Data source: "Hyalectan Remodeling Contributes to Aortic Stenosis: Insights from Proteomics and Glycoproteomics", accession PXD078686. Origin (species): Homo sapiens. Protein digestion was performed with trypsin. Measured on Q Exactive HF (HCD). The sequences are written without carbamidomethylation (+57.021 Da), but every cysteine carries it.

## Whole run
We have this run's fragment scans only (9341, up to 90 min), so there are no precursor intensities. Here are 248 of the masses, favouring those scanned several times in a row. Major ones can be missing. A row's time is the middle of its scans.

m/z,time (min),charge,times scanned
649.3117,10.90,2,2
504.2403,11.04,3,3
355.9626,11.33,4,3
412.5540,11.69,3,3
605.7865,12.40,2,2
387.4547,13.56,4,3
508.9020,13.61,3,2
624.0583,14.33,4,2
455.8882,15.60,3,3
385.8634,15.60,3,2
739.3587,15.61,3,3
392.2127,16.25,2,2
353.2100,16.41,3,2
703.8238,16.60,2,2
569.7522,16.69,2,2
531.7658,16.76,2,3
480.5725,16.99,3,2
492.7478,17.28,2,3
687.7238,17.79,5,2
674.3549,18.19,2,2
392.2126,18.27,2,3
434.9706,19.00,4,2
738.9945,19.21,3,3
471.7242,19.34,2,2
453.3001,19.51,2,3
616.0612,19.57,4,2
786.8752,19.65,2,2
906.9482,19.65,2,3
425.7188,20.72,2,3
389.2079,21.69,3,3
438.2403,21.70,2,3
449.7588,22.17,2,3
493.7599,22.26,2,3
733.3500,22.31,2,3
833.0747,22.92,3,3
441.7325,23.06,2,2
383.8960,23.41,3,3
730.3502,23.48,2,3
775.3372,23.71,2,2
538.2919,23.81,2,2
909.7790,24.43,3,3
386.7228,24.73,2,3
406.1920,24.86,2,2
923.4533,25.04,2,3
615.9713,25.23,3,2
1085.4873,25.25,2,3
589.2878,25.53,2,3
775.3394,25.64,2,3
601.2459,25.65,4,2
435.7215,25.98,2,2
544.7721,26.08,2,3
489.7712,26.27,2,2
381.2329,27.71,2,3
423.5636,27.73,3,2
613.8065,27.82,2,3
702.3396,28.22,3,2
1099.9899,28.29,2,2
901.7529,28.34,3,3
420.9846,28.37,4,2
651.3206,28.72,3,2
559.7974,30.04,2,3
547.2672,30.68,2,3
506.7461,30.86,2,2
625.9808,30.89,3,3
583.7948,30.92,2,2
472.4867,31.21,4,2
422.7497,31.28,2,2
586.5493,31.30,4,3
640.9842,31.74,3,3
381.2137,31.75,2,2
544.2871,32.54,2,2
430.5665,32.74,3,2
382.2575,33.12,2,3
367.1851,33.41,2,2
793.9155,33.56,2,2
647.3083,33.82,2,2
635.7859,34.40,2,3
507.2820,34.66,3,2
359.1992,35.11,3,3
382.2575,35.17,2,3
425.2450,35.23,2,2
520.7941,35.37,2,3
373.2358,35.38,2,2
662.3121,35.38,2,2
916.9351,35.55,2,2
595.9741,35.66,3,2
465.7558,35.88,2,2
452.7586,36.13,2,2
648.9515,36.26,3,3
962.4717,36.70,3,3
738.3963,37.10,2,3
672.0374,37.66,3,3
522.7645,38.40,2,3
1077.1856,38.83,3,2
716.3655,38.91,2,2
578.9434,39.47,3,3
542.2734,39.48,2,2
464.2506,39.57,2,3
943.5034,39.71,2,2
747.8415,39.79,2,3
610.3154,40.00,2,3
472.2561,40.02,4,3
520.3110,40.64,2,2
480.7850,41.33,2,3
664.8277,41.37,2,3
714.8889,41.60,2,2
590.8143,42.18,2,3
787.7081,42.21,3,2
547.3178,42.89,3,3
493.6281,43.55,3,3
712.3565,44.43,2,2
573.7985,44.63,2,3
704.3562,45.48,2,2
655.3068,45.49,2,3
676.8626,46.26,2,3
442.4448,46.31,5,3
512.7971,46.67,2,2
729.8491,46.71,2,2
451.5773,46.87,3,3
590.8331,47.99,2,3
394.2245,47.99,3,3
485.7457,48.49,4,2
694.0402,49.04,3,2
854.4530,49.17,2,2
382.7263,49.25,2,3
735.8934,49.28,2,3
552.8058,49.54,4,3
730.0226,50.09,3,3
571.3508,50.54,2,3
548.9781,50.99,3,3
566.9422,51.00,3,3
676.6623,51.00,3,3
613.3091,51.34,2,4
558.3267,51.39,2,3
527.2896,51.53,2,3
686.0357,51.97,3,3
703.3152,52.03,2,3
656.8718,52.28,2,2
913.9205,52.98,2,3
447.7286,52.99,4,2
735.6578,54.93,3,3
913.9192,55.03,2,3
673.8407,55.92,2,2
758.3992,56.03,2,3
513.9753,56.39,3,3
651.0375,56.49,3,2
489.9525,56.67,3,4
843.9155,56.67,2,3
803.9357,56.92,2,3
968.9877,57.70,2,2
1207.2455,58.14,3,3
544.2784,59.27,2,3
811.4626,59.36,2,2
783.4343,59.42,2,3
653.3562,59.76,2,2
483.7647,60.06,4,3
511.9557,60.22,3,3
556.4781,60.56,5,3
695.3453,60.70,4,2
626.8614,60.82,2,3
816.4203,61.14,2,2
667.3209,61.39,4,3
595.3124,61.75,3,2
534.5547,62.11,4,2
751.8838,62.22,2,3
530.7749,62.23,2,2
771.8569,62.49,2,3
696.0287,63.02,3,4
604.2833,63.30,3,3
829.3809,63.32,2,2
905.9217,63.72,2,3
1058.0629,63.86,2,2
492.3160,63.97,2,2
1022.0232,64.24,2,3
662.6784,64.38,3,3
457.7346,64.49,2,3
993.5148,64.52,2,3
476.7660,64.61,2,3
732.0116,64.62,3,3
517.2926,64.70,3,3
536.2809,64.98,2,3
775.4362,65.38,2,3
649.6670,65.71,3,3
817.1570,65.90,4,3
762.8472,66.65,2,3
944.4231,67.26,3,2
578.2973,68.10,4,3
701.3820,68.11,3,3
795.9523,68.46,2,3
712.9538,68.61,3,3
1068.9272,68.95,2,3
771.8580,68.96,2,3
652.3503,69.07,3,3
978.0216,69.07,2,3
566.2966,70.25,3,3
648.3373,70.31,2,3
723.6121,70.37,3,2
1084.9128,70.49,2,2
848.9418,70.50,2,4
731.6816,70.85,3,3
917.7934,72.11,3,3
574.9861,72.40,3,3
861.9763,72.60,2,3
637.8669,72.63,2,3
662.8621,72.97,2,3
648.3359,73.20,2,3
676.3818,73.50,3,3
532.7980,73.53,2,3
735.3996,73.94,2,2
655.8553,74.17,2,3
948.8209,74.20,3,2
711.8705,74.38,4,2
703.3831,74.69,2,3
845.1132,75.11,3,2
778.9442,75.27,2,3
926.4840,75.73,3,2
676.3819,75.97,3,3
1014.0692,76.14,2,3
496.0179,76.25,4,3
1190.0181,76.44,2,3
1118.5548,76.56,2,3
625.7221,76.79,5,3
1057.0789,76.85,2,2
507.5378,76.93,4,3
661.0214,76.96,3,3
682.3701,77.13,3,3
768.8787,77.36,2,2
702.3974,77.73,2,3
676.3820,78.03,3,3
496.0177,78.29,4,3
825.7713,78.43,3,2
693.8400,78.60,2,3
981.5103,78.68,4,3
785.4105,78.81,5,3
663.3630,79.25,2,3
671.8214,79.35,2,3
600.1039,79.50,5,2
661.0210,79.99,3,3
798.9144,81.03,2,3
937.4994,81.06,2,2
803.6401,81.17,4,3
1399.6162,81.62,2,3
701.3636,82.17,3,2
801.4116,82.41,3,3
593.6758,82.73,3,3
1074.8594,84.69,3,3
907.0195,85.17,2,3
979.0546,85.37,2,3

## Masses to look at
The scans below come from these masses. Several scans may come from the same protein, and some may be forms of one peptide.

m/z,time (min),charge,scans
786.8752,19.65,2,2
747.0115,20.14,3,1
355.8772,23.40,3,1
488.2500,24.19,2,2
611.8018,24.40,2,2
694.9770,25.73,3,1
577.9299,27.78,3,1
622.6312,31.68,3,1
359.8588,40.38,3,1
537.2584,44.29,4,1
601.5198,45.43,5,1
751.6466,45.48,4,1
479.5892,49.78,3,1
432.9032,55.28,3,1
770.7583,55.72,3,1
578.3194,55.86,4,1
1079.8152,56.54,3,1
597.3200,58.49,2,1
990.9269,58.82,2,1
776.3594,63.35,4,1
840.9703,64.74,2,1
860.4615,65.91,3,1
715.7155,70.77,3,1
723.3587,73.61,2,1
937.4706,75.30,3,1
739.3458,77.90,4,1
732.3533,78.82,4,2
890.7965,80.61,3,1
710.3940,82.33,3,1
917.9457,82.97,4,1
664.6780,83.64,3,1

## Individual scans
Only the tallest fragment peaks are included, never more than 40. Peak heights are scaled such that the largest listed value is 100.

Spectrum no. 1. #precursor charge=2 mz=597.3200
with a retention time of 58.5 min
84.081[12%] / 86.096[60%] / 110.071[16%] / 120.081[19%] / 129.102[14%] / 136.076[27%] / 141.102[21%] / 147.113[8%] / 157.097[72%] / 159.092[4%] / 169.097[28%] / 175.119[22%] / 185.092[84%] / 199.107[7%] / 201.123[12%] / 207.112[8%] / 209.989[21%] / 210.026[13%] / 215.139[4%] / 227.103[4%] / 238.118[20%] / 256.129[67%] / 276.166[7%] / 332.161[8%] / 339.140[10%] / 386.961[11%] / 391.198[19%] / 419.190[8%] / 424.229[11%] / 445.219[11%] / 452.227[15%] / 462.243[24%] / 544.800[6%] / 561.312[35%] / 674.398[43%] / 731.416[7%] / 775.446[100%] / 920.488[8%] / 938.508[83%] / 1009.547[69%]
Best candidate: SPAYTLVWTR (prob. 0.99)
Annotation:
immonium L/I: 86.10
immonium Y: 136.08
PA-CO internal: 141.10
a2: 157.10
immonium W: 159.09
PA internal: 169.10
y1: 175.12
b2: 185.09
TL internal: 215.14
b3-H2O: 238.12
b3: 256.13
y2: 276.17
PAY internal: 332.16
a4: 391.20
b4: 419.19
y3-NH3: 445.22
y3: 462.24
y9-H2O++: 544.80
y4: 561.31
y5: 674.40
y6: 775.45
y7: 938.51
y8: 1009.55

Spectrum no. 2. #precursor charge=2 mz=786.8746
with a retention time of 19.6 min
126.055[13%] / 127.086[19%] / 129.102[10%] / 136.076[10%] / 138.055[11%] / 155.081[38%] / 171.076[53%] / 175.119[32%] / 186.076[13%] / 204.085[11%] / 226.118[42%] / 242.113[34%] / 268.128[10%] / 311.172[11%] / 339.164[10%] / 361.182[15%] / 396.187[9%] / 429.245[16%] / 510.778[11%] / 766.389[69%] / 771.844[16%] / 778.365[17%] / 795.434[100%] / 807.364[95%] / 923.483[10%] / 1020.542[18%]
Best candidate: GPP[Oxidation]GLRGDP[Oxidation]GFEGER (prob. 0.35)
Annotation:
a2: 127.09
b2: 155.08
P[Oxidation]G internal: 171.08
y1: 175.12
b3: 268.13
y3: 361.18
b8: 766.39
p-NH3++: 778.37
y7: 807.36

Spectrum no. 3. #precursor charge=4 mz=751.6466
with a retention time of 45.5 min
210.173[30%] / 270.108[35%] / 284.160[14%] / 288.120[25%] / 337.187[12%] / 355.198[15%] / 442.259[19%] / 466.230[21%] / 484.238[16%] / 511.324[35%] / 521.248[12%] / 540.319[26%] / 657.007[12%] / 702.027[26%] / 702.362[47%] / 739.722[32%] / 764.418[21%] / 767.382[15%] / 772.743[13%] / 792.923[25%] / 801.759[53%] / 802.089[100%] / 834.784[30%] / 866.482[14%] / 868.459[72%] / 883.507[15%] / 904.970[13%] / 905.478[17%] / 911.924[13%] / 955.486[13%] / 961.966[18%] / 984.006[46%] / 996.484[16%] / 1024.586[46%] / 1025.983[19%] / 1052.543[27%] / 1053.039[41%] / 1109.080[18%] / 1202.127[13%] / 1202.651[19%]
Best candidate: EASITVSVLHGTHSGPSYTPVPGSTRPIR (prob. 0.99)
Annotation:
b3-H2O: 270.11
b3: 288.12
y8++: 442.26
b5-H2O: 484.24
y10++: 540.32
y20+++: 702.03
y20+++ iso1: 702.36
y21+++: 739.72
y14++: 764.42
y22+++: 772.74
y15++: 792.92
y23+++: 801.76
y23+++ iso1: 802.09
y24+++: 834.78
y8-NH3: 866.48
y25+++: 868.46
y8: 883.51
y17++: 904.97
y17++ iso1: 905.48
y18++: 955.49
y19++: 984.01
y20++: 1052.54
y20++ iso1: 1053.04
y21++: 1109.08
y23++: 1202.13

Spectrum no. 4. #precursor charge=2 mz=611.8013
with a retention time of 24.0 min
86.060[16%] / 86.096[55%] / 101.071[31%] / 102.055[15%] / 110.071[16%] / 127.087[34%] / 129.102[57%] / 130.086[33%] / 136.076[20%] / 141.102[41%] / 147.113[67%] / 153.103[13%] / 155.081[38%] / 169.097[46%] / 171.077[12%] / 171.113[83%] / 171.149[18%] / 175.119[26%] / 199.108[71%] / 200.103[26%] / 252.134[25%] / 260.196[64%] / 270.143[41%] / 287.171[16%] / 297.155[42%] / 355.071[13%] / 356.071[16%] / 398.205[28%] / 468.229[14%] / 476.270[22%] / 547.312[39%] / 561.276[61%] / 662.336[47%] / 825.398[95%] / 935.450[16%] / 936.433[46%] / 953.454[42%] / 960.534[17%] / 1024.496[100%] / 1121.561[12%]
Best candidate: TPAQYDASELK (prob. 0.99)
Annotation:
immonium L/I: 86.10
immonium Q: 101.07
immonium E: 102.06
y1-H2O: 129.10
y1-NH3: 130.09
immonium Y: 136.08
PA-CO internal: 141.10
y1: 147.11
PA internal: 169.10
a2: 171.11
b2: 199.11
AQ internal: 200.10
b3-H2O: 252.13
y2: 260.20
b3: 270.14
PAQ internal: 297.16
b4: 398.21
y8-H2O++: 468.23
y4: 476.27
y5: 547.31
b5: 561.28
y6: 662.34
y7: 825.40
y8-H2O: 935.45
y8-NH3: 936.43
y8: 953.45
y9: 1024.50
y10: 1121.56

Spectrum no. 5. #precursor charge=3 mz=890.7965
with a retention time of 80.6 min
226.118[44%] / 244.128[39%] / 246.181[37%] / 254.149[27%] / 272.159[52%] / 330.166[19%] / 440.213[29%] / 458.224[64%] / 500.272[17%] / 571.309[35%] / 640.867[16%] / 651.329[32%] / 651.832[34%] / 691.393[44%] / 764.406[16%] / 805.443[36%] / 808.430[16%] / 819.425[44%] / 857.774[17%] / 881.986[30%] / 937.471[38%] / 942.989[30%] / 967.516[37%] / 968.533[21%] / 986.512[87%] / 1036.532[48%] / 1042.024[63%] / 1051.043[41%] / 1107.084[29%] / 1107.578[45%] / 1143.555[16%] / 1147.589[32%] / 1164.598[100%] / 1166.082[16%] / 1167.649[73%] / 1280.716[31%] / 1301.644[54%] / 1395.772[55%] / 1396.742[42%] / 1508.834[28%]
Best candidate: VDKDLQSLEDILHQ[Deamidated]VENKTSEVK as its M+2 isotope (prob. 0.35); alternatively VDKDLQSLEDILHQVENKTSEVK as its M+3 isotope (prob. 0.25); alternatively VDKDLQSLEDILHQVEN[Deamidated]KTSEVK as its M+2 isotope (prob. 0.25)
A deamidated peptide is hard to tell from a heavier isotope of the unmodified one.
Annotation under the best match:
y2: 246.18
b4-H2O: 440.21
b4: 458.22
b5: 571.31
y6: 691.39
y7: 805.44
b10: 1143.56
b20++: 1147.59

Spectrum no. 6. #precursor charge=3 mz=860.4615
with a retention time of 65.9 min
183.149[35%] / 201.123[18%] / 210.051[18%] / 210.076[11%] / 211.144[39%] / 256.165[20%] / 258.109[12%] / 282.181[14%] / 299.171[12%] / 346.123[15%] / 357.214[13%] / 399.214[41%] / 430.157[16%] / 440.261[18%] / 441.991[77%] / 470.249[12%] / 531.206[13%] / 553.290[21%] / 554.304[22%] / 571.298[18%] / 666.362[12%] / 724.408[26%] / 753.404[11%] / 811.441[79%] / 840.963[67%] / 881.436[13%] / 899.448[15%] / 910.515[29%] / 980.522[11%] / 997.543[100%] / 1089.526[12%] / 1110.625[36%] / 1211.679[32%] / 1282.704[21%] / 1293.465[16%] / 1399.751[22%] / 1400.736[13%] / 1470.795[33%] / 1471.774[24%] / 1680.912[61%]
Best candidate: GVVTDEQGIPIANATISVSGINHGVK as its M+3 isotope (prob. 0.75); alternatively GVVTDEQGIPIAN[Deamidated]ATISVSGINHGVK as its M+2 isotope (prob. 0.15)
A deamidated peptide is hard to tell from a heavier isotope of the unmodified one.
Annotation under the best match:
IP-CO internal: 183.15
VT internal: 201.12
IP internal: 211.14
b3: 256.17
EQ internal: 258.11
PIA internal: 282.18
QGI internal: 299.17
TDE internal: 346.12
b4: 357.21
DEQG internal: 430.16
y4: 440.26
y5: 554.30
y7: 724.41
y8: 811.44
b9-H2O: 881.44
b9: 899.45
y9: 910.52
y10-NH3: 980.52
y10: 997.54
y11: 1110.63
y12: 1211.68
y13: 1282.70

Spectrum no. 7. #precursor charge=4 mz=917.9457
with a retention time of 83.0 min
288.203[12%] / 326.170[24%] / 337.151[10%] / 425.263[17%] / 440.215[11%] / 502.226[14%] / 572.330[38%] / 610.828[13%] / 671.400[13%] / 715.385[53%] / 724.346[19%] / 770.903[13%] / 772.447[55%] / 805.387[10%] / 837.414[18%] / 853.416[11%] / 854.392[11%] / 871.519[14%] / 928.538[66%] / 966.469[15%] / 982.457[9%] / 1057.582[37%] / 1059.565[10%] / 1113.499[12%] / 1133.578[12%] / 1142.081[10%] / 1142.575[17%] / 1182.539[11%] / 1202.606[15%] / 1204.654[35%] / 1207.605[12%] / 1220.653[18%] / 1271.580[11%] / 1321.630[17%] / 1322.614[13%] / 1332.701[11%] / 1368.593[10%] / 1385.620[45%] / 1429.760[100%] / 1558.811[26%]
Best candidate: GM[Oxidation]N[Deamidated]ALHVLEMSANPLDNNGIEPGAFEGVTVFHIR as its M+2 isotope (prob. 0.90)
Annotation:
y2: 288.20
PLD internal: 326.17
y3: 425.26
b5-CH4SO: 440.22
y4: 572.33
y5: 671.40
y13++: 715.39
y14-H2O++: 770.90
y6: 772.45
b8: 853.42
y7: 871.52
y8: 928.54
b9: 982.46
y9: 1057.58
b10: 1113.50
b11-H2O: 1182.54
y10: 1204.65
b12: 1271.58
b13-CH4SO: 1321.63
y12: 1332.70
b13-NH3: 1368.59
b13: 1385.62
y13: 1429.76
y14: 1558.81

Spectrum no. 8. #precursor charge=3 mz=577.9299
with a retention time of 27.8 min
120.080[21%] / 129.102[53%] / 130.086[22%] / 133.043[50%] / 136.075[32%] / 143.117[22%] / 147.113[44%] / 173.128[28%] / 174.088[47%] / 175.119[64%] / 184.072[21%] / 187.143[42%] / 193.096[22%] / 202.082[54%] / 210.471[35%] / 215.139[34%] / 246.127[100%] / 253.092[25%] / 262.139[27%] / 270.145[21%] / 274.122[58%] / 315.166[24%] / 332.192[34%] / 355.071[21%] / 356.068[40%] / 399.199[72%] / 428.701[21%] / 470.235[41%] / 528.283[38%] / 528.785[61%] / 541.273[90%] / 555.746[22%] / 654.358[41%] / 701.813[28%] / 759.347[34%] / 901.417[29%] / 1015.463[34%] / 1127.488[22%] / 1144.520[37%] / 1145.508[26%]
Best candidate: NSLCIENSCIAAHDK (prob. 0.99)
Annotation:
y1-H2O: 129.10
y1-NH3: 130.09
immonium C(cam): 133.04
y1: 147.11
a2: 174.09
b2-H2O: 184.07
b2: 202.08
y2: 262.14
b3: 315.17
y3: 399.20
y4: 470.24
y5: 541.27
y6: 654.36
y8: 901.42
y9: 1015.46
y10-NH3: 1127.49

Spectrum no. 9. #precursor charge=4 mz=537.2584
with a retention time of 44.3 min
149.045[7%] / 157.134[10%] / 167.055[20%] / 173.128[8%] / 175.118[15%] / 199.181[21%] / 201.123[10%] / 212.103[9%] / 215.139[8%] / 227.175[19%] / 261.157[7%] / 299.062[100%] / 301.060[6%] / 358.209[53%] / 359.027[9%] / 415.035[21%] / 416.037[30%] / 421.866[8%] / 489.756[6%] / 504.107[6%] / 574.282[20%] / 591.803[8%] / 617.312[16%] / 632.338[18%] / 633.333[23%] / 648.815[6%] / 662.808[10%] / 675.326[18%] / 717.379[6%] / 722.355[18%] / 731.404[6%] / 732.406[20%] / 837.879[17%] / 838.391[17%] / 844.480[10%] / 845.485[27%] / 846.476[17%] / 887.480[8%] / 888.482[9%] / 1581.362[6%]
Best candidate: NPDRELRPWCFTTDPNK (prob. 0.90)
Annotation:
b2: 212.10
y2: 261.16
y3: 358.21
b8++: 489.76
y5: 574.28
b10++: 662.81
y6: 675.33

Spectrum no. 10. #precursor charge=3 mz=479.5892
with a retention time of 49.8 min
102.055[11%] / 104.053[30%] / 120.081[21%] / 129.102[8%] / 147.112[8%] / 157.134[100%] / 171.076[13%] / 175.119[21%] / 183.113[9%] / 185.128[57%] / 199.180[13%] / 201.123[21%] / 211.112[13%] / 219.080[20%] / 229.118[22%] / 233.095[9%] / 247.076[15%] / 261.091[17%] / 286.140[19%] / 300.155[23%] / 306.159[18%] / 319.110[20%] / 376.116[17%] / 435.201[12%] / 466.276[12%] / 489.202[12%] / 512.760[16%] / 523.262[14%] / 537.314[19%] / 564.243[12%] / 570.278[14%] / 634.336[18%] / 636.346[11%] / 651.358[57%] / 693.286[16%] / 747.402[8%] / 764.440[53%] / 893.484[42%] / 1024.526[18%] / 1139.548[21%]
Best candidate: LALDMEINAYRK (prob. 0.99)
Annotation:
immonium E: 102.06
immonium M: 104.05
y1-H2O: 129.10
y1: 147.11
a2: 157.13
b2: 185.13
LD-CO internal: 201.12
DM-CO internal: 219.08
LD internal: 229.12
ME-CO internal: 233.10
DM internal: 247.08
ME internal: 261.09
ALD internal: 300.16
DME internal: 376.12
y3: 466.28
LDME internal: 489.20
y8++: 512.76
y4: 537.31
y9++: 570.28
y5-NH3: 634.34
y5: 651.36
y6: 764.44
y7: 893.48
y8: 1024.53
y9: 1139.55

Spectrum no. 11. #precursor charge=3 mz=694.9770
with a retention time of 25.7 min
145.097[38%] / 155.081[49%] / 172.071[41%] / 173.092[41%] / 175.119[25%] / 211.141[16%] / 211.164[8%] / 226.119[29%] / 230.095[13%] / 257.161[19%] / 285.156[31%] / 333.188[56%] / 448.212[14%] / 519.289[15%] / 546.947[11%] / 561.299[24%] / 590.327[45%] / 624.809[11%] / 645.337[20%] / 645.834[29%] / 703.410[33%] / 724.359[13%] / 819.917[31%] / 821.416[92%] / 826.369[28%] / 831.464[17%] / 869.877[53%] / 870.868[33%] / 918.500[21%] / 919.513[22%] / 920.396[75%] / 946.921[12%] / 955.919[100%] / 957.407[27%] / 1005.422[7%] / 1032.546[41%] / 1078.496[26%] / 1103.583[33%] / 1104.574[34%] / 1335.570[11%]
Best candidate: ATATSCRPCPCPYIDASR (prob. 0.99)
Annotation:
a2: 145.10
b2-H2O: 155.08
b2: 173.09
y1: 175.12
b3-H2O: 226.12
y3: 333.19
y4: 448.21
y5: 561.30
y6: 724.36
y7: 821.42
y14++: 869.88
y15++: 920.40
y16-H2O++: 946.92
y16++: 955.92
b9: 1005.42
y9: 1078.50
y11: 1335.57

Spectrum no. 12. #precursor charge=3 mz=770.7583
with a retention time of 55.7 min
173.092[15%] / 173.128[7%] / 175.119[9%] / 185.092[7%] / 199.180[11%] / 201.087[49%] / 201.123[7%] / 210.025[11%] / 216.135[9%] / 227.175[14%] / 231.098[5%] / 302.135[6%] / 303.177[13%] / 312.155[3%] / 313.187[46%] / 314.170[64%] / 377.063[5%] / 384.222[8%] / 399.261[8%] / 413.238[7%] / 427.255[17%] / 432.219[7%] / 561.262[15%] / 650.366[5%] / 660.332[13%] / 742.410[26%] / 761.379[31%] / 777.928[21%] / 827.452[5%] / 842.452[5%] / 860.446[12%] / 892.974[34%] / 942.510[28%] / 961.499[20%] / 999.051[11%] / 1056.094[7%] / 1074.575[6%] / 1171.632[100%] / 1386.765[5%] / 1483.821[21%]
Best candidate: AELLVTEAPSKPITVTVEEQR (prob. 0.99)
Annotation:
a2: 173.09
VT-CO internal: 173.13
y1: 175.12
PS internal: 185.09
LL-CO internal: 199.18
b2: 201.09
VT internal: 201.12
SK internal: 216.14
LL internal: 227.18
TE internal: 231.10
TEA internal: 302.14
y2: 303.18
PSK internal: 313.19
b3: 314.17
APSK internal: 384.22
a4: 399.26
b4: 427.26
y3: 432.22
y4: 561.26
y11++: 650.37
y5: 660.33
y13++: 742.41
y6: 761.38
y14++: 777.93
b8: 827.45
y15++: 842.45
y7: 860.45
y16++: 892.97
y17++: 942.51
y8: 961.50
y18++: 999.05
y9: 1074.58
y10: 1171.63
y12: 1386.77
y13: 1483.82

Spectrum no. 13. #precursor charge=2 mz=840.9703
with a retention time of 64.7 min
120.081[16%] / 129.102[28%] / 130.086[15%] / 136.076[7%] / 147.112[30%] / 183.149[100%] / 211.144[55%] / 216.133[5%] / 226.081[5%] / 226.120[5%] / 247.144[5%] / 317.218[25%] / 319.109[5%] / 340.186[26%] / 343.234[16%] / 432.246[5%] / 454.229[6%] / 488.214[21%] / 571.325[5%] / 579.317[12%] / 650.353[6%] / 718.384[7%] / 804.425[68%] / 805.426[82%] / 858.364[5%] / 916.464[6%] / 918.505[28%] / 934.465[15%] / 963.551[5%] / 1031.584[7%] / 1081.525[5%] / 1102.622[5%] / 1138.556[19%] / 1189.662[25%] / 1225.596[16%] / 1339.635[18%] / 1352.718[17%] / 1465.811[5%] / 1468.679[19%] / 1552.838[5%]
Best candidate: KSLYSAISLFNNPVK (prob. 0.99)
Annotation:
immonium F: 120.08
y1-H2O: 129.10
y1-NH3: 130.09
immonium Y: 136.08
y1: 147.11
b2: 216.13
y3: 343.23
y5: 571.33
b5: 579.32
b6: 650.35
y6: 718.38
y8: 918.51
b9: 963.55
y9: 1031.58
y10: 1102.62
y11: 1189.66
y12: 1352.72
y13: 1465.81
y14: 1552.84

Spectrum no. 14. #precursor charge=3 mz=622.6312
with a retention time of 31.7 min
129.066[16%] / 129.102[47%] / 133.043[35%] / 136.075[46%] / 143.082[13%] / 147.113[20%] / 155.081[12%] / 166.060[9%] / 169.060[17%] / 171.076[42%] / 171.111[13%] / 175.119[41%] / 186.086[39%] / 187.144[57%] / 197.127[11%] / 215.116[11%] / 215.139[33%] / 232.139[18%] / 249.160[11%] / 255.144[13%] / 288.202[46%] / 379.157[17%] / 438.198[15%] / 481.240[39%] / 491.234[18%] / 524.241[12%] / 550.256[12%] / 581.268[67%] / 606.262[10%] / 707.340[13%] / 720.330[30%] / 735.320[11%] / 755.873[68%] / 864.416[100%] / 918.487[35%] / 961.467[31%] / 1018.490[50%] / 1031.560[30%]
Best candidate: GQP[Oxidation]GPP[Oxidation]GPQGPP[Oxidation]GIGYEGR (prob. 0.65)
Annotation:
immonium Y: 136.08
P[Oxidation]G-CO internal: 143.08
GP internal: 155.08
b2-NH3: 169.06
P[Oxidation]G internal: 171.08
GI internal: 171.11
y1: 175.12
b2: 186.09
y2-NH3: 215.12
y2: 232.14
P[Oxidation]GPP[Oxidation]G internal: 438.20
y9++: 481.24
y4: 524.24
y5: 581.27
y14++: 707.34
b8: 720.33
y15++: 755.87
y8: 864.42
y9: 961.47
y10: 1018.49

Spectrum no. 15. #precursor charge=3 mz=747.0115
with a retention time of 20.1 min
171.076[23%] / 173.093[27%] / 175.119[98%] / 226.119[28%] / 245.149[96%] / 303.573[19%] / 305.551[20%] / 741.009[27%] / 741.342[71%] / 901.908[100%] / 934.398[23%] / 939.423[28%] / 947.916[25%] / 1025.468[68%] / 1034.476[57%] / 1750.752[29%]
Relative to scan 11, this peptide measures about 156.10 Da heavier. The peaks in common include that scan's b2 and y1. Moved by the same mass, divided by the ion's charge: scan 11's y14++ to 947.92 (y15++ here).
Best candidate: ATATSCRPCPCPYIDASRR (prob. 0.60)
Annotation:
b2: 173.09
y1: 175.12
b3-H2O: 226.12
y4++: 245.15
p-H2O+++: 741.01
p-NH3+++: 741.34
y15-NH3++: 939.42
y15++: 947.92
y17-NH3++: 1025.47
b15: 1750.75

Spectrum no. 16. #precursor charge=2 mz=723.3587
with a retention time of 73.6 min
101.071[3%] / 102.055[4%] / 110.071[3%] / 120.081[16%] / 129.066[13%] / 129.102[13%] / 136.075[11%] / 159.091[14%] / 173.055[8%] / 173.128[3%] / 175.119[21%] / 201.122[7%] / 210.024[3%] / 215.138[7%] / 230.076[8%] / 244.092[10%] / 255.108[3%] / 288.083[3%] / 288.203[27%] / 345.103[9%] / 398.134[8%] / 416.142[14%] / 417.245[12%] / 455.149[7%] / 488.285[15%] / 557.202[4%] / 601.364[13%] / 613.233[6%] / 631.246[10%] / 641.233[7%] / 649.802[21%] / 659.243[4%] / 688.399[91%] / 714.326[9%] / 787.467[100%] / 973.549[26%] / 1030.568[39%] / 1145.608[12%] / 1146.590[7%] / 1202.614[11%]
Best candidate: AGDGDGWVSLAELR (prob. 0.90)
Annotation:
a2: 101.07
immonium E: 102.06
b2: 129.07
immonium W: 159.09
GD internal: 173.06
SL-CO internal: 173.13
y1: 175.12
SL internal: 201.12
GDG internal: 230.08
b3: 244.09
DGD internal: 288.08
y2: 288.20
GDGD internal: 345.10
b5-H2O: 398.13
b5: 416.14
y3: 417.25
b6-H2O: 455.15
y4: 488.29
y5: 601.36
a7: 631.25
b7-H2O: 641.23
b7: 659.24
y6: 688.40
y7: 787.47
y8: 973.55
y9: 1030.57
y10: 1145.61
y11: 1202.61

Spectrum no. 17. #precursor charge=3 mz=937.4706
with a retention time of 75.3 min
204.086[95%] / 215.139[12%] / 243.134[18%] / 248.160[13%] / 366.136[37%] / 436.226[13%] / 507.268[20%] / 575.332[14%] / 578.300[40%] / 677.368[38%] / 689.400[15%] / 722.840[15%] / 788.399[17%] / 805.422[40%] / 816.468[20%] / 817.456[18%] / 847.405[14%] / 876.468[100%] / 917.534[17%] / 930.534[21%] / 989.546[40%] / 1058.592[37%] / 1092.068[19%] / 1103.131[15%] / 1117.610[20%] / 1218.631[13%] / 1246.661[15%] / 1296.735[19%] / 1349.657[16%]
Best candidate: LEPVHLQLQCMSQEQLAQVAAN[Deamidated]ATK as its M+2 isotope (prob. 0.45); alternatively LEPVHLQLQCMSQEQLAQ[Deamidated]VAANATK as its M+2 isotope (prob. 0.20); alternatively LEPVHLQLQCMSQEQ[Deamidated]LAQVAANATK as its M+2 isotope (prob. 0.15); alternatively LEPVHLQLQCMSQEQLAQVAANATK as its M+3 isotope (prob. 0.10)
A deamidated peptide is hard to tell from a heavier isotope of the unmodified one.
Annotation under the best match:
a2: 215.14
b2: 243.13
y2: 248.16
PVHLQ internal: 575.33
b6: 689.40
b7: 817.46
b14++: 847.41
b8: 930.53
b9: 1058.59
b10: 1218.63
b11: 1349.66

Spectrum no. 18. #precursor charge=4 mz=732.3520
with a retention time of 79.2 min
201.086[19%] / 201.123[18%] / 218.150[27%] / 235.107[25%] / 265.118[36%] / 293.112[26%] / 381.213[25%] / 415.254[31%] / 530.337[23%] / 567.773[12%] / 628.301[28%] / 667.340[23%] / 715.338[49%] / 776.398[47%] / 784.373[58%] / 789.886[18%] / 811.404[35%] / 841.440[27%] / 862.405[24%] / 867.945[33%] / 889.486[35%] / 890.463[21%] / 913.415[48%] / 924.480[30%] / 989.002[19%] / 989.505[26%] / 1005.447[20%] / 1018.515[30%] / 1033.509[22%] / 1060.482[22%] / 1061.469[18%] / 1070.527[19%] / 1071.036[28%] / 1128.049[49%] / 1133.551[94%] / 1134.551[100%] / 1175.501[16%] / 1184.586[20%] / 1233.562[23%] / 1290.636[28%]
Best candidate: AEDGSVIDYELIDQDARDLYDAGVKR (prob. 0.90)
Annotation:
b2: 201.09
y5: 530.34
y14++: 811.40
y15++: 867.95
y16++: 924.48
y17++: 989.00
y17++ iso1: 989.51
y9-H2O: 1018.52
y18++: 1070.53
y18++ iso1: 1071.04
y19++: 1128.05
y20++: 1184.59

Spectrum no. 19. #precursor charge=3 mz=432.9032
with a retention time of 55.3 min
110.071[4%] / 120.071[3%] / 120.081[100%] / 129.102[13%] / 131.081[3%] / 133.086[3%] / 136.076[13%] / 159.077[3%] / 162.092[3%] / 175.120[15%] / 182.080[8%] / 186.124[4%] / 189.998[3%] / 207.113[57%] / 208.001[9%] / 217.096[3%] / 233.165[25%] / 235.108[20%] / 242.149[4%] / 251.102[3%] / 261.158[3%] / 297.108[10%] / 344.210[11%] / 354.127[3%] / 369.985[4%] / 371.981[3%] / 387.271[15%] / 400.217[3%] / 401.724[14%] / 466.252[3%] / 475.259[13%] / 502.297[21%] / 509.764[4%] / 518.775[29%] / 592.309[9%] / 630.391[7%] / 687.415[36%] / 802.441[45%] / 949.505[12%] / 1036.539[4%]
Best candidate: IFSFDGKDVLR (prob. 0.99)
Annotation:
immonium F: 120.08
y1: 175.12
GK internal: 186.12
FS-CO internal: 207.11
FS-H2O internal: 217.10
a2: 233.17
FS internal: 235.11
b2: 261.16
y6++: 344.21
y3: 387.27
GKDV internal: 400.22
y7++: 401.72
y8-H2O++: 466.25
y8++: 475.26
y4: 502.30
y9-H2O++: 509.76
y9++: 518.78
y10++: 592.31
y5: 630.39
y6: 687.42
y7: 802.44
y8: 949.51
y9: 1036.54

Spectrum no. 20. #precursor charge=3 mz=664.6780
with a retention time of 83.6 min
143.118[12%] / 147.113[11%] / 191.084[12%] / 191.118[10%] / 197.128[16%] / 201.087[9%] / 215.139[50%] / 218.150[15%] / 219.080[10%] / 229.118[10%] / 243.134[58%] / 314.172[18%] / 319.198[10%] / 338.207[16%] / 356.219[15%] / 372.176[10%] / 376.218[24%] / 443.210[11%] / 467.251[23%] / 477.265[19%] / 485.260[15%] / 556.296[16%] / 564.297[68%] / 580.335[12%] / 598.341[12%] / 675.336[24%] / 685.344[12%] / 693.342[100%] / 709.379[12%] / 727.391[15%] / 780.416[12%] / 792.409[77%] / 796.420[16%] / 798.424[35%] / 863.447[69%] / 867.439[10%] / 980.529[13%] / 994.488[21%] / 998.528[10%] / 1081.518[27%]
Best candidate: ELLELEALSMAVESTGTAK (prob. 0.99)
Annotation:
y1: 147.11
SM-CO internal: 191.08
EA internal: 201.09
a2: 215.14
y2: 218.15
SM internal: 219.08
VE internal: 229.12
b2: 243.13
LEA internal: 314.17
y3: 319.20
b3-H2O: 338.21
b3: 356.22
ELE internal: 372.18
y4: 376.22
b4-H2O: 467.25
y5: 477.27
b4: 485.26
y6: 564.30
b5-H2O: 580.34
b5: 598.34
y7-H2O: 675.34
y7: 693.34
b6-H2O: 709.38
b6: 727.39
b7-H2O: 780.42
y8: 792.41
b7: 798.42
y9: 863.45
b9-H2O: 980.53
y10: 994.49
y11: 1081.52

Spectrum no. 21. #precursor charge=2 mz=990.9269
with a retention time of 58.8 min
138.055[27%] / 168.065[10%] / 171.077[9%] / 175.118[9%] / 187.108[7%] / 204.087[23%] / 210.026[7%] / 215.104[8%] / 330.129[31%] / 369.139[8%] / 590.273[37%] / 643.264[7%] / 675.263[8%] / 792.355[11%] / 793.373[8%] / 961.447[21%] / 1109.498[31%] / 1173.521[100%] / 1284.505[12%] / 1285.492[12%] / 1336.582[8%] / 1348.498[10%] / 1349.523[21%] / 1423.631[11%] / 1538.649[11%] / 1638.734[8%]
Best candidate: DVDIDSYPDEELPCSAR (prob. 0.99)
Annotation:
y1: 175.12
a2: 187.11
b2: 215.10
b3: 330.13
y5: 590.27
y8: 961.45
y10: 1173.52
y11: 1336.58
y12: 1423.63
y13: 1538.65

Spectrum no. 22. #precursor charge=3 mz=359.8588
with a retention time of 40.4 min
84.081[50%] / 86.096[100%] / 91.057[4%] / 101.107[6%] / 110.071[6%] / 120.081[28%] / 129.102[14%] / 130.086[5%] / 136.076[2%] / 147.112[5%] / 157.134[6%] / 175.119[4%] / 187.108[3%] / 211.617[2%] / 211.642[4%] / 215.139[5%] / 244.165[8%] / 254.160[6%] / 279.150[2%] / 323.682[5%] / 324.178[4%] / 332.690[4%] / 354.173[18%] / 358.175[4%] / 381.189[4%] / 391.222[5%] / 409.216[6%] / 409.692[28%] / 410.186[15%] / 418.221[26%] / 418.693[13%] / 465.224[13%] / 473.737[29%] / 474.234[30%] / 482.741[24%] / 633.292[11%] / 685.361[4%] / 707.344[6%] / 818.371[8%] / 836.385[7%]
Best candidate: LKEM[Oxidation]AAAAEK (prob. 0.99)
Annotation:
immonium K-NH3: 84.08
immonium L/I: 86.10
immonium K: 101.11
y1-H2O: 129.10
y1-NH3: 130.09
y1: 147.11
y7++: 354.17
y8-H2O++: 409.69
y8-NH3++: 410.19
y8++: 418.69
y9-H2O++: 473.74
y9-NH3++: 474.23
y9++: 482.74
y7: 707.34
y8-H2O: 818.37
y8: 836.39

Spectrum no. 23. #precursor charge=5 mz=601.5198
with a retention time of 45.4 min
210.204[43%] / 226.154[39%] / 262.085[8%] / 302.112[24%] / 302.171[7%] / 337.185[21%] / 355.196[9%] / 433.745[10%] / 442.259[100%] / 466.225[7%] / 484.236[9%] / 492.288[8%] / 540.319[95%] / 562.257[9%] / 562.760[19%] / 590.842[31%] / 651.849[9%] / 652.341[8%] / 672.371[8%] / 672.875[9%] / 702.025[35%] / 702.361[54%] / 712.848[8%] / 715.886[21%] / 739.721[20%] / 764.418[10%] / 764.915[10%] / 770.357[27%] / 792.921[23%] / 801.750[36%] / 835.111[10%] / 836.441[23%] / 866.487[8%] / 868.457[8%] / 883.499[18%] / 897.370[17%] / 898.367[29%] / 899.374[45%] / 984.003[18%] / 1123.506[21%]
The same neutral mass as scan 3, in a different charge state and at about the same time. Shared peaks include scan 3's y10++, y14++, y15++, y19++, y20+++, y21+++, y23+++ and y25+++.
Best candidate: EASITVSVLHGTHSGPSYTPVPGSTRPIR (prob. 0.90)
Annotation:
SIT internal: 302.17
y8-NH3++: 433.75
y8++: 442.26
b5-H2O: 484.24
y10++: 540.32
y11++: 590.84
y12++: 672.37
y12++ iso1: 672.88
y20+++: 702.03
y20+++ iso1: 702.36
y13++: 715.89
y21+++: 739.72
y14++: 764.42
y14++ iso1: 764.92
y15++: 792.92
y23+++: 801.75
y16++: 836.44
y8-NH3: 866.49
y25+++: 868.46
y8: 883.50
y19++: 984.00

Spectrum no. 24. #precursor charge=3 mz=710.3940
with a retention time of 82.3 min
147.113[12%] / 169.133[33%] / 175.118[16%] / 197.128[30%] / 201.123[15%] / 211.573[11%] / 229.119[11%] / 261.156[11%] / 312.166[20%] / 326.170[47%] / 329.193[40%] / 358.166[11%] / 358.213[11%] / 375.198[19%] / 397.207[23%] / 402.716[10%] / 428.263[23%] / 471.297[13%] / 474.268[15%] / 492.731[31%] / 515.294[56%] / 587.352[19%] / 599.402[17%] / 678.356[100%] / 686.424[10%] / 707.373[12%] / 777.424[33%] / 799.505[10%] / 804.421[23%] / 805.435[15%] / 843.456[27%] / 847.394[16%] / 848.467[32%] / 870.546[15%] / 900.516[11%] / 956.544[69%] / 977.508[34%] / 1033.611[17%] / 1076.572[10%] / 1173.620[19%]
Best candidate: DLEKPFLLPVEAVYSVPGR (prob. 0.99)
Annotation:
PV-CO internal: 169.13
y1: 175.12
PV internal: 197.13
a2: 201.12
b2: 229.12
y3-NH3: 312.17
PVE internal: 326.17
y3: 329.19
b3: 358.17
PFL internal: 358.21
PVEA internal: 397.21
y4: 428.26
PFLL internal: 471.30
y5: 515.29
y6: 678.36
y7: 777.42
b7: 843.46
y8: 848.47
b8: 956.54
y9: 977.51
y10: 1076.57
y11: 1173.62

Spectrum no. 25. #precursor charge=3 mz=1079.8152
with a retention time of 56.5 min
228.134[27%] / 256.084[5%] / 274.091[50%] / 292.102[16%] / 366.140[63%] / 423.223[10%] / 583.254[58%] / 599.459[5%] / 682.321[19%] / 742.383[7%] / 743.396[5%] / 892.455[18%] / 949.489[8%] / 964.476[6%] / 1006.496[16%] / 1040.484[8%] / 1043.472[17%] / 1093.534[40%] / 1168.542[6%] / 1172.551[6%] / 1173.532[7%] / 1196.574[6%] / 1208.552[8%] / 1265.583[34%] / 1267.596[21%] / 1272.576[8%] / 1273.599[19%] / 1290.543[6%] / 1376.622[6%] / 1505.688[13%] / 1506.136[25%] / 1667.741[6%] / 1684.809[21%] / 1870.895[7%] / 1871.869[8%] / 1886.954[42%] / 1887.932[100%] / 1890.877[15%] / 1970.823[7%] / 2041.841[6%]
Best candidate: VQSTELCAGHLAGGTDSCQGDSGGPLVCFEK (prob. 0.90)
Annotation:
b2: 228.13
y3: 423.22
y4: 583.25
y5: 682.32
y7: 892.46
y8: 949.49
y9: 1006.50
y10: 1093.53
b11: 1196.57
y11: 1208.55
y12: 1265.58
b12: 1267.60
y25++: 1290.54
y13-NH3: 1376.62
b17-NH3: 1667.74
y19: 1970.82
y20: 2041.84

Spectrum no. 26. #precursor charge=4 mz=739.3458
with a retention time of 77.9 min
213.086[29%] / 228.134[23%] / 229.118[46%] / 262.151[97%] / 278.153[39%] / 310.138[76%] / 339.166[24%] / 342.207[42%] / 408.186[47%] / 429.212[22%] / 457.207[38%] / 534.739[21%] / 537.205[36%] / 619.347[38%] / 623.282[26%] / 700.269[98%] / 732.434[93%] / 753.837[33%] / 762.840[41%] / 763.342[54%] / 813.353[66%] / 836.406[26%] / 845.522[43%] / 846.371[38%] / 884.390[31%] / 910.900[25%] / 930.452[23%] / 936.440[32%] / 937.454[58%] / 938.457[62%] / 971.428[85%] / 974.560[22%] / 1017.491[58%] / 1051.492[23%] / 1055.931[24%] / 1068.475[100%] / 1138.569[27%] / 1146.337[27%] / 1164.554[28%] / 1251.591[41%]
Best candidate: GPEGPQGPP[Oxidation]GHQGPP[Oxidation]GPDECEILDIIMK (prob. 0.25)
Annotation:
y2: 278.15
y5: 619.35
b7: 623.28
y6: 732.43
y7: 845.52
b18++: 846.37
b19++: 910.90
y8: 974.56

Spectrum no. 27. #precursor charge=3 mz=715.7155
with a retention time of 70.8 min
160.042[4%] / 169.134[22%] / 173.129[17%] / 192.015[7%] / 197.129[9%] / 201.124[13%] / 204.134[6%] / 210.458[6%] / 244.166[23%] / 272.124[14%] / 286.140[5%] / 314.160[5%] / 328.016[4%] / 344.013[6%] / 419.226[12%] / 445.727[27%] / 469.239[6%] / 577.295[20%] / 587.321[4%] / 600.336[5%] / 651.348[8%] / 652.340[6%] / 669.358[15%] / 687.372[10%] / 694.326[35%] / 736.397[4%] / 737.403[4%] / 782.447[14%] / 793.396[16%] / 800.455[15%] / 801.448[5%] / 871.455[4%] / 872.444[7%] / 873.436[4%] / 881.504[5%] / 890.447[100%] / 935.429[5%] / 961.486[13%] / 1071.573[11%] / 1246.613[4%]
Best candidate: SLTQGSLIVGDLAPVN[Deamidated]GTSQGK as its M+2 isotope (prob. 0.90)
Annotation:
a2: 173.13
b2: 201.12
y2: 204.13
VGD internal: 272.12
GDL internal: 286.14
y4: 419.23
b5-H2O: 469.24
y6: 577.30
b7-H2O: 669.36
b7: 687.37
b8-H2O: 782.45
b8: 800.46
b9-H2O: 881.50
b11: 1071.57

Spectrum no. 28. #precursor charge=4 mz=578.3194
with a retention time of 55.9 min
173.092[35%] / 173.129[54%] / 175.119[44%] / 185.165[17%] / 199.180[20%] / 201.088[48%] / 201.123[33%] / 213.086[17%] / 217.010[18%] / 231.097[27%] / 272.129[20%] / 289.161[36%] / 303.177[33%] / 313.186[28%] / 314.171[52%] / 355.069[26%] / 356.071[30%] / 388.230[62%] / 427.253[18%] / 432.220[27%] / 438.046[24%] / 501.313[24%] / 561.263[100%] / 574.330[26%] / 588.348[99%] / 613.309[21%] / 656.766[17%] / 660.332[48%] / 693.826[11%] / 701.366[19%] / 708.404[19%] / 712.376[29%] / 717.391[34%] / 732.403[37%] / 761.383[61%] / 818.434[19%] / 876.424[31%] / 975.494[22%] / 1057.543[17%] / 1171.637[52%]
Same neutral mass as scan 12, at another charge and at about the same time. The peaks in common include that scan's b4, y1, y2, y3, y4, y5, y6 and y10.
Best candidate: AELLVTEAPSKPITVTVEEQR (prob. 0.99)
Annotation:
a2: 173.09
VT-CO internal: 173.13
y1: 175.12
b2: 201.09
VT internal: 201.12
TE-H2O internal: 213.09
TE internal: 231.10
y4-H2O++: 272.13
y2: 303.18
PSK internal: 313.19
b3: 314.17
b4: 427.25
y3: 432.22
y4: 561.26
y5: 660.33
b14-NH3++: 717.39
y6: 761.38
y9-NH3: 1057.54
y10: 1171.64

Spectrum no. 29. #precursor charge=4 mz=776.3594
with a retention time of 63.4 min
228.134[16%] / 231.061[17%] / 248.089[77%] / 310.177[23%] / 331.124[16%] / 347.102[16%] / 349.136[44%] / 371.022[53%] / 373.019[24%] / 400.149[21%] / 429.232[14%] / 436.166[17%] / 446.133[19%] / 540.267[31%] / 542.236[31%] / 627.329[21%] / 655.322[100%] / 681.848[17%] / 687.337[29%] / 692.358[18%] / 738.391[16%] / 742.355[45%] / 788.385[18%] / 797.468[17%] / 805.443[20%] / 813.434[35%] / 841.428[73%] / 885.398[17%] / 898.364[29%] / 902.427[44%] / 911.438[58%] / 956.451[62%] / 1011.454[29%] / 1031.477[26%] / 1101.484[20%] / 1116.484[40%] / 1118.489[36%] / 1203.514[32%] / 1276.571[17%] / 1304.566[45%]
Best candidate: KELSSFIDKGQELCADYSENTFTEYK (prob. 0.90)
Annotation:
y2: 310.18
SEN internal: 331.12
CAD internal: 347.10
y4: 540.27
b12++: 681.85
y5: 687.34
b6: 692.36
b13++: 738.39
y6: 788.39
b7: 805.44
y7-NH3: 885.40
y7: 902.43
b16++: 911.44
y8: 1031.48
y9-NH3: 1101.48

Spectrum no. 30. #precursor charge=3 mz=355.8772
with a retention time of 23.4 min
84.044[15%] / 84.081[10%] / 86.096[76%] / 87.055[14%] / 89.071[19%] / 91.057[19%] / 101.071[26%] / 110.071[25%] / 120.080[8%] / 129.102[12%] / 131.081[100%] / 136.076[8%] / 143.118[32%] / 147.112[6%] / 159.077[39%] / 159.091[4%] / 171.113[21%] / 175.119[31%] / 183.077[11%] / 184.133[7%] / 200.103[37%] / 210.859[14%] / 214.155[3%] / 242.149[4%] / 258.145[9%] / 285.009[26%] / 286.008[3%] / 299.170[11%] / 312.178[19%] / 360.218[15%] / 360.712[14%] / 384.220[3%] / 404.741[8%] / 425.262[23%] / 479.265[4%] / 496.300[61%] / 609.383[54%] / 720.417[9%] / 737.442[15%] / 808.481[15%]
Best candidate: SAVAQIALHR (prob. 0.99)
Annotation:
immonium Q-NH3: 84.04
immonium L/I: 86.10
immonium Q: 101.07
immonium H: 110.07
a2: 131.08
AV-CO internal: 143.12
b2: 159.08
AV internal: 171.11
y1: 175.12
AQ internal: 200.10
QI-CO internal: 214.16
QI internal: 242.15
b3: 258.15
VAQ internal: 299.17
y2: 312.18
y6-NH3++: 360.71
y7++: 404.74
y3: 425.26
y4: 496.30
y5: 609.38
y6-NH3: 720.42
y6: 737.44
y7: 808.48

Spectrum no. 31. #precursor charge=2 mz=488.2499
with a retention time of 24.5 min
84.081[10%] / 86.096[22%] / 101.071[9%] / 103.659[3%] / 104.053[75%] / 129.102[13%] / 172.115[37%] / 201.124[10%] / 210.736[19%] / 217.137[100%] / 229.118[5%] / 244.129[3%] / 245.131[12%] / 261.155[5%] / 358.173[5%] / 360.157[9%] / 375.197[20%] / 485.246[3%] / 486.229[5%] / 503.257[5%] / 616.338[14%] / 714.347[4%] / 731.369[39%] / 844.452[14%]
Best candidate: MLDLQNNK (prob. 0.99)
Annotation:
immonium K-NH3: 84.08
immonium L/I: 86.10
immonium Q: 101.07
immonium M: 104.05
y1-H2O: 129.10
LD-CO internal: 201.12
a2: 217.14
LD internal: 229.12
y2-NH3: 244.13
b2: 245.13
y2: 261.16
y3-NH3: 358.17
b3: 360.16
y3: 375.20
y4-H2O: 485.25
y4-NH3: 486.23
y4: 503.26
y5: 616.34
y6-NH3: 714.35
y6: 731.37
y7: 844.45

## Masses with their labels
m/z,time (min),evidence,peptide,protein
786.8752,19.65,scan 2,GPP[Oxidation]GLRGDP[Oxidation]GFEGER (only a guess),"COL6A1, if the peptide is right"
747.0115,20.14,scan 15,ATATSCRPCPCPYIDASRR (uncertain),"HSPG2, if the peptide is right"
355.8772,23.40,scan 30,SAVAQIALHR,SEMA3B
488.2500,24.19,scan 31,MLDLQNNK,ASPN
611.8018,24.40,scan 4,TPAQYDASELK,ANXA2 (or a close relative)
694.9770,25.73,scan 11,ATATSCRPCPCPYIDASR,HSPG2
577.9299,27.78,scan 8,NSLCIENSCIAAHDK,TGFBI
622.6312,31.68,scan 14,GQP[Oxidation]GPP[Oxidation]GPQGPP[Oxidation]GIGYEGR (uncertain),"COL18A1, if the peptide is right"
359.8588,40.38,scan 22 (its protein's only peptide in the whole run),LKEM[Oxidation]AAAAEK,SAMD14 (rests on one peptide)
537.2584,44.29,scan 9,NPDRELRPWCFTTDPNK,PLG
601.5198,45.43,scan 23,EASITVSVLHGTHSGPSYTPVPGSTRPIR,HSPG2
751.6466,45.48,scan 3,EASITVSVLHGTHSGPSYTPVPGSTRPIR,HSPG2
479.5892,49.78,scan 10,LALDMEINAYRK,LMNB2
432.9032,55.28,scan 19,IFSFDGKDVLR,COL18A1
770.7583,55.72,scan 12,AELLVTEAPSKPITVTVEEQR,HSPG2
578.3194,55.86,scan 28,AELLVTEAPSKPITVTVEEQR,HSPG2
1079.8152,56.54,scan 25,VQSTELCAGHLAGGTDSCQGDSGGPLVCFEK,PLG
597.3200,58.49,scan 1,SPAYTLVWTR,HSPG2
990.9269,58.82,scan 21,DVDIDSYPDEELPCSAR,THBS4
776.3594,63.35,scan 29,KELSSFIDKGQELCADYSENTFTEYK,GC
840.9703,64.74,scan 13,KSLYSAISLFNNPVK,ASPN
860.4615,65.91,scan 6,GVVTDEQGIPIANATISVSGINHGVK as its M+3 isotope (uncertain),AEBP1
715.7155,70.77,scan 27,SLTQGSLIVGDLAPVN[Deamidated]GTSQGK as its M+2 isotope,HSPG2
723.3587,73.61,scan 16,AGDGDGWVSLAELR,RCN3
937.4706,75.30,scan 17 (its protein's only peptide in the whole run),LEPVHLQLQCMSQEQLAQVAAN[Deamidated]ATK as its M+2 isotope (uncertain),PGLYRP2 (rests on one peptide)
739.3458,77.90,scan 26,GPEGPQGPP[Oxidation]GHQGPP[Oxidation]GPDECEILDIIMK (only a guess),"COL6A1, if the peptide is right"
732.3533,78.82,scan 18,AEDGSVIDYELIDQDARDLYDAGVKR,ANXA2
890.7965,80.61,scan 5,VDKDLQSLEDILHQ[Deamidated]VENKTSEVK as its M+2 isotope (uncertain),FGG
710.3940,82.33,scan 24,DLEKPFLLPVEAVYSVPGR,TUFM
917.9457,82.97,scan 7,GM[Oxidation]N[Deamidated]ALHVLEMSANPLDNNGIEPGAFEGVTVFHIR as its M+2 isotope,ASPN
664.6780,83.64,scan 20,ELLELEALSMAVESTGTAK,MVP

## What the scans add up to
- Scans 1, 3, 11, 12, 23, 27 and 28: 5 peptides of Basement membrane-specific heparan sulfate proteoglycan core protein (HSPG2, P98160). These scans cover residues 806-823, 1759-1779, 1799-1808, 2127-2155 and 3765-3786 of its 4391 residues. Scan 15 may belong here too.
- Scans 4 and 18: 2 peptides of Annexin A2 (ANXA2, P07355). These scans cover residues 105-115 and 180-205 of its 339 residues. 1 of the peptides could also come from a close relative.
- Scans 7, 13 and 31: 3 peptides of Asporin (ASPN, Q9BXN1). These scans cover residues 106-113, 193-226 and 341-355 of its 380 residues.
- Scans 9 and 25: 2 peptides of Plasminogen (PLG, P00747). These scans cover residues 236-252 and 739-769 of its 810 residues.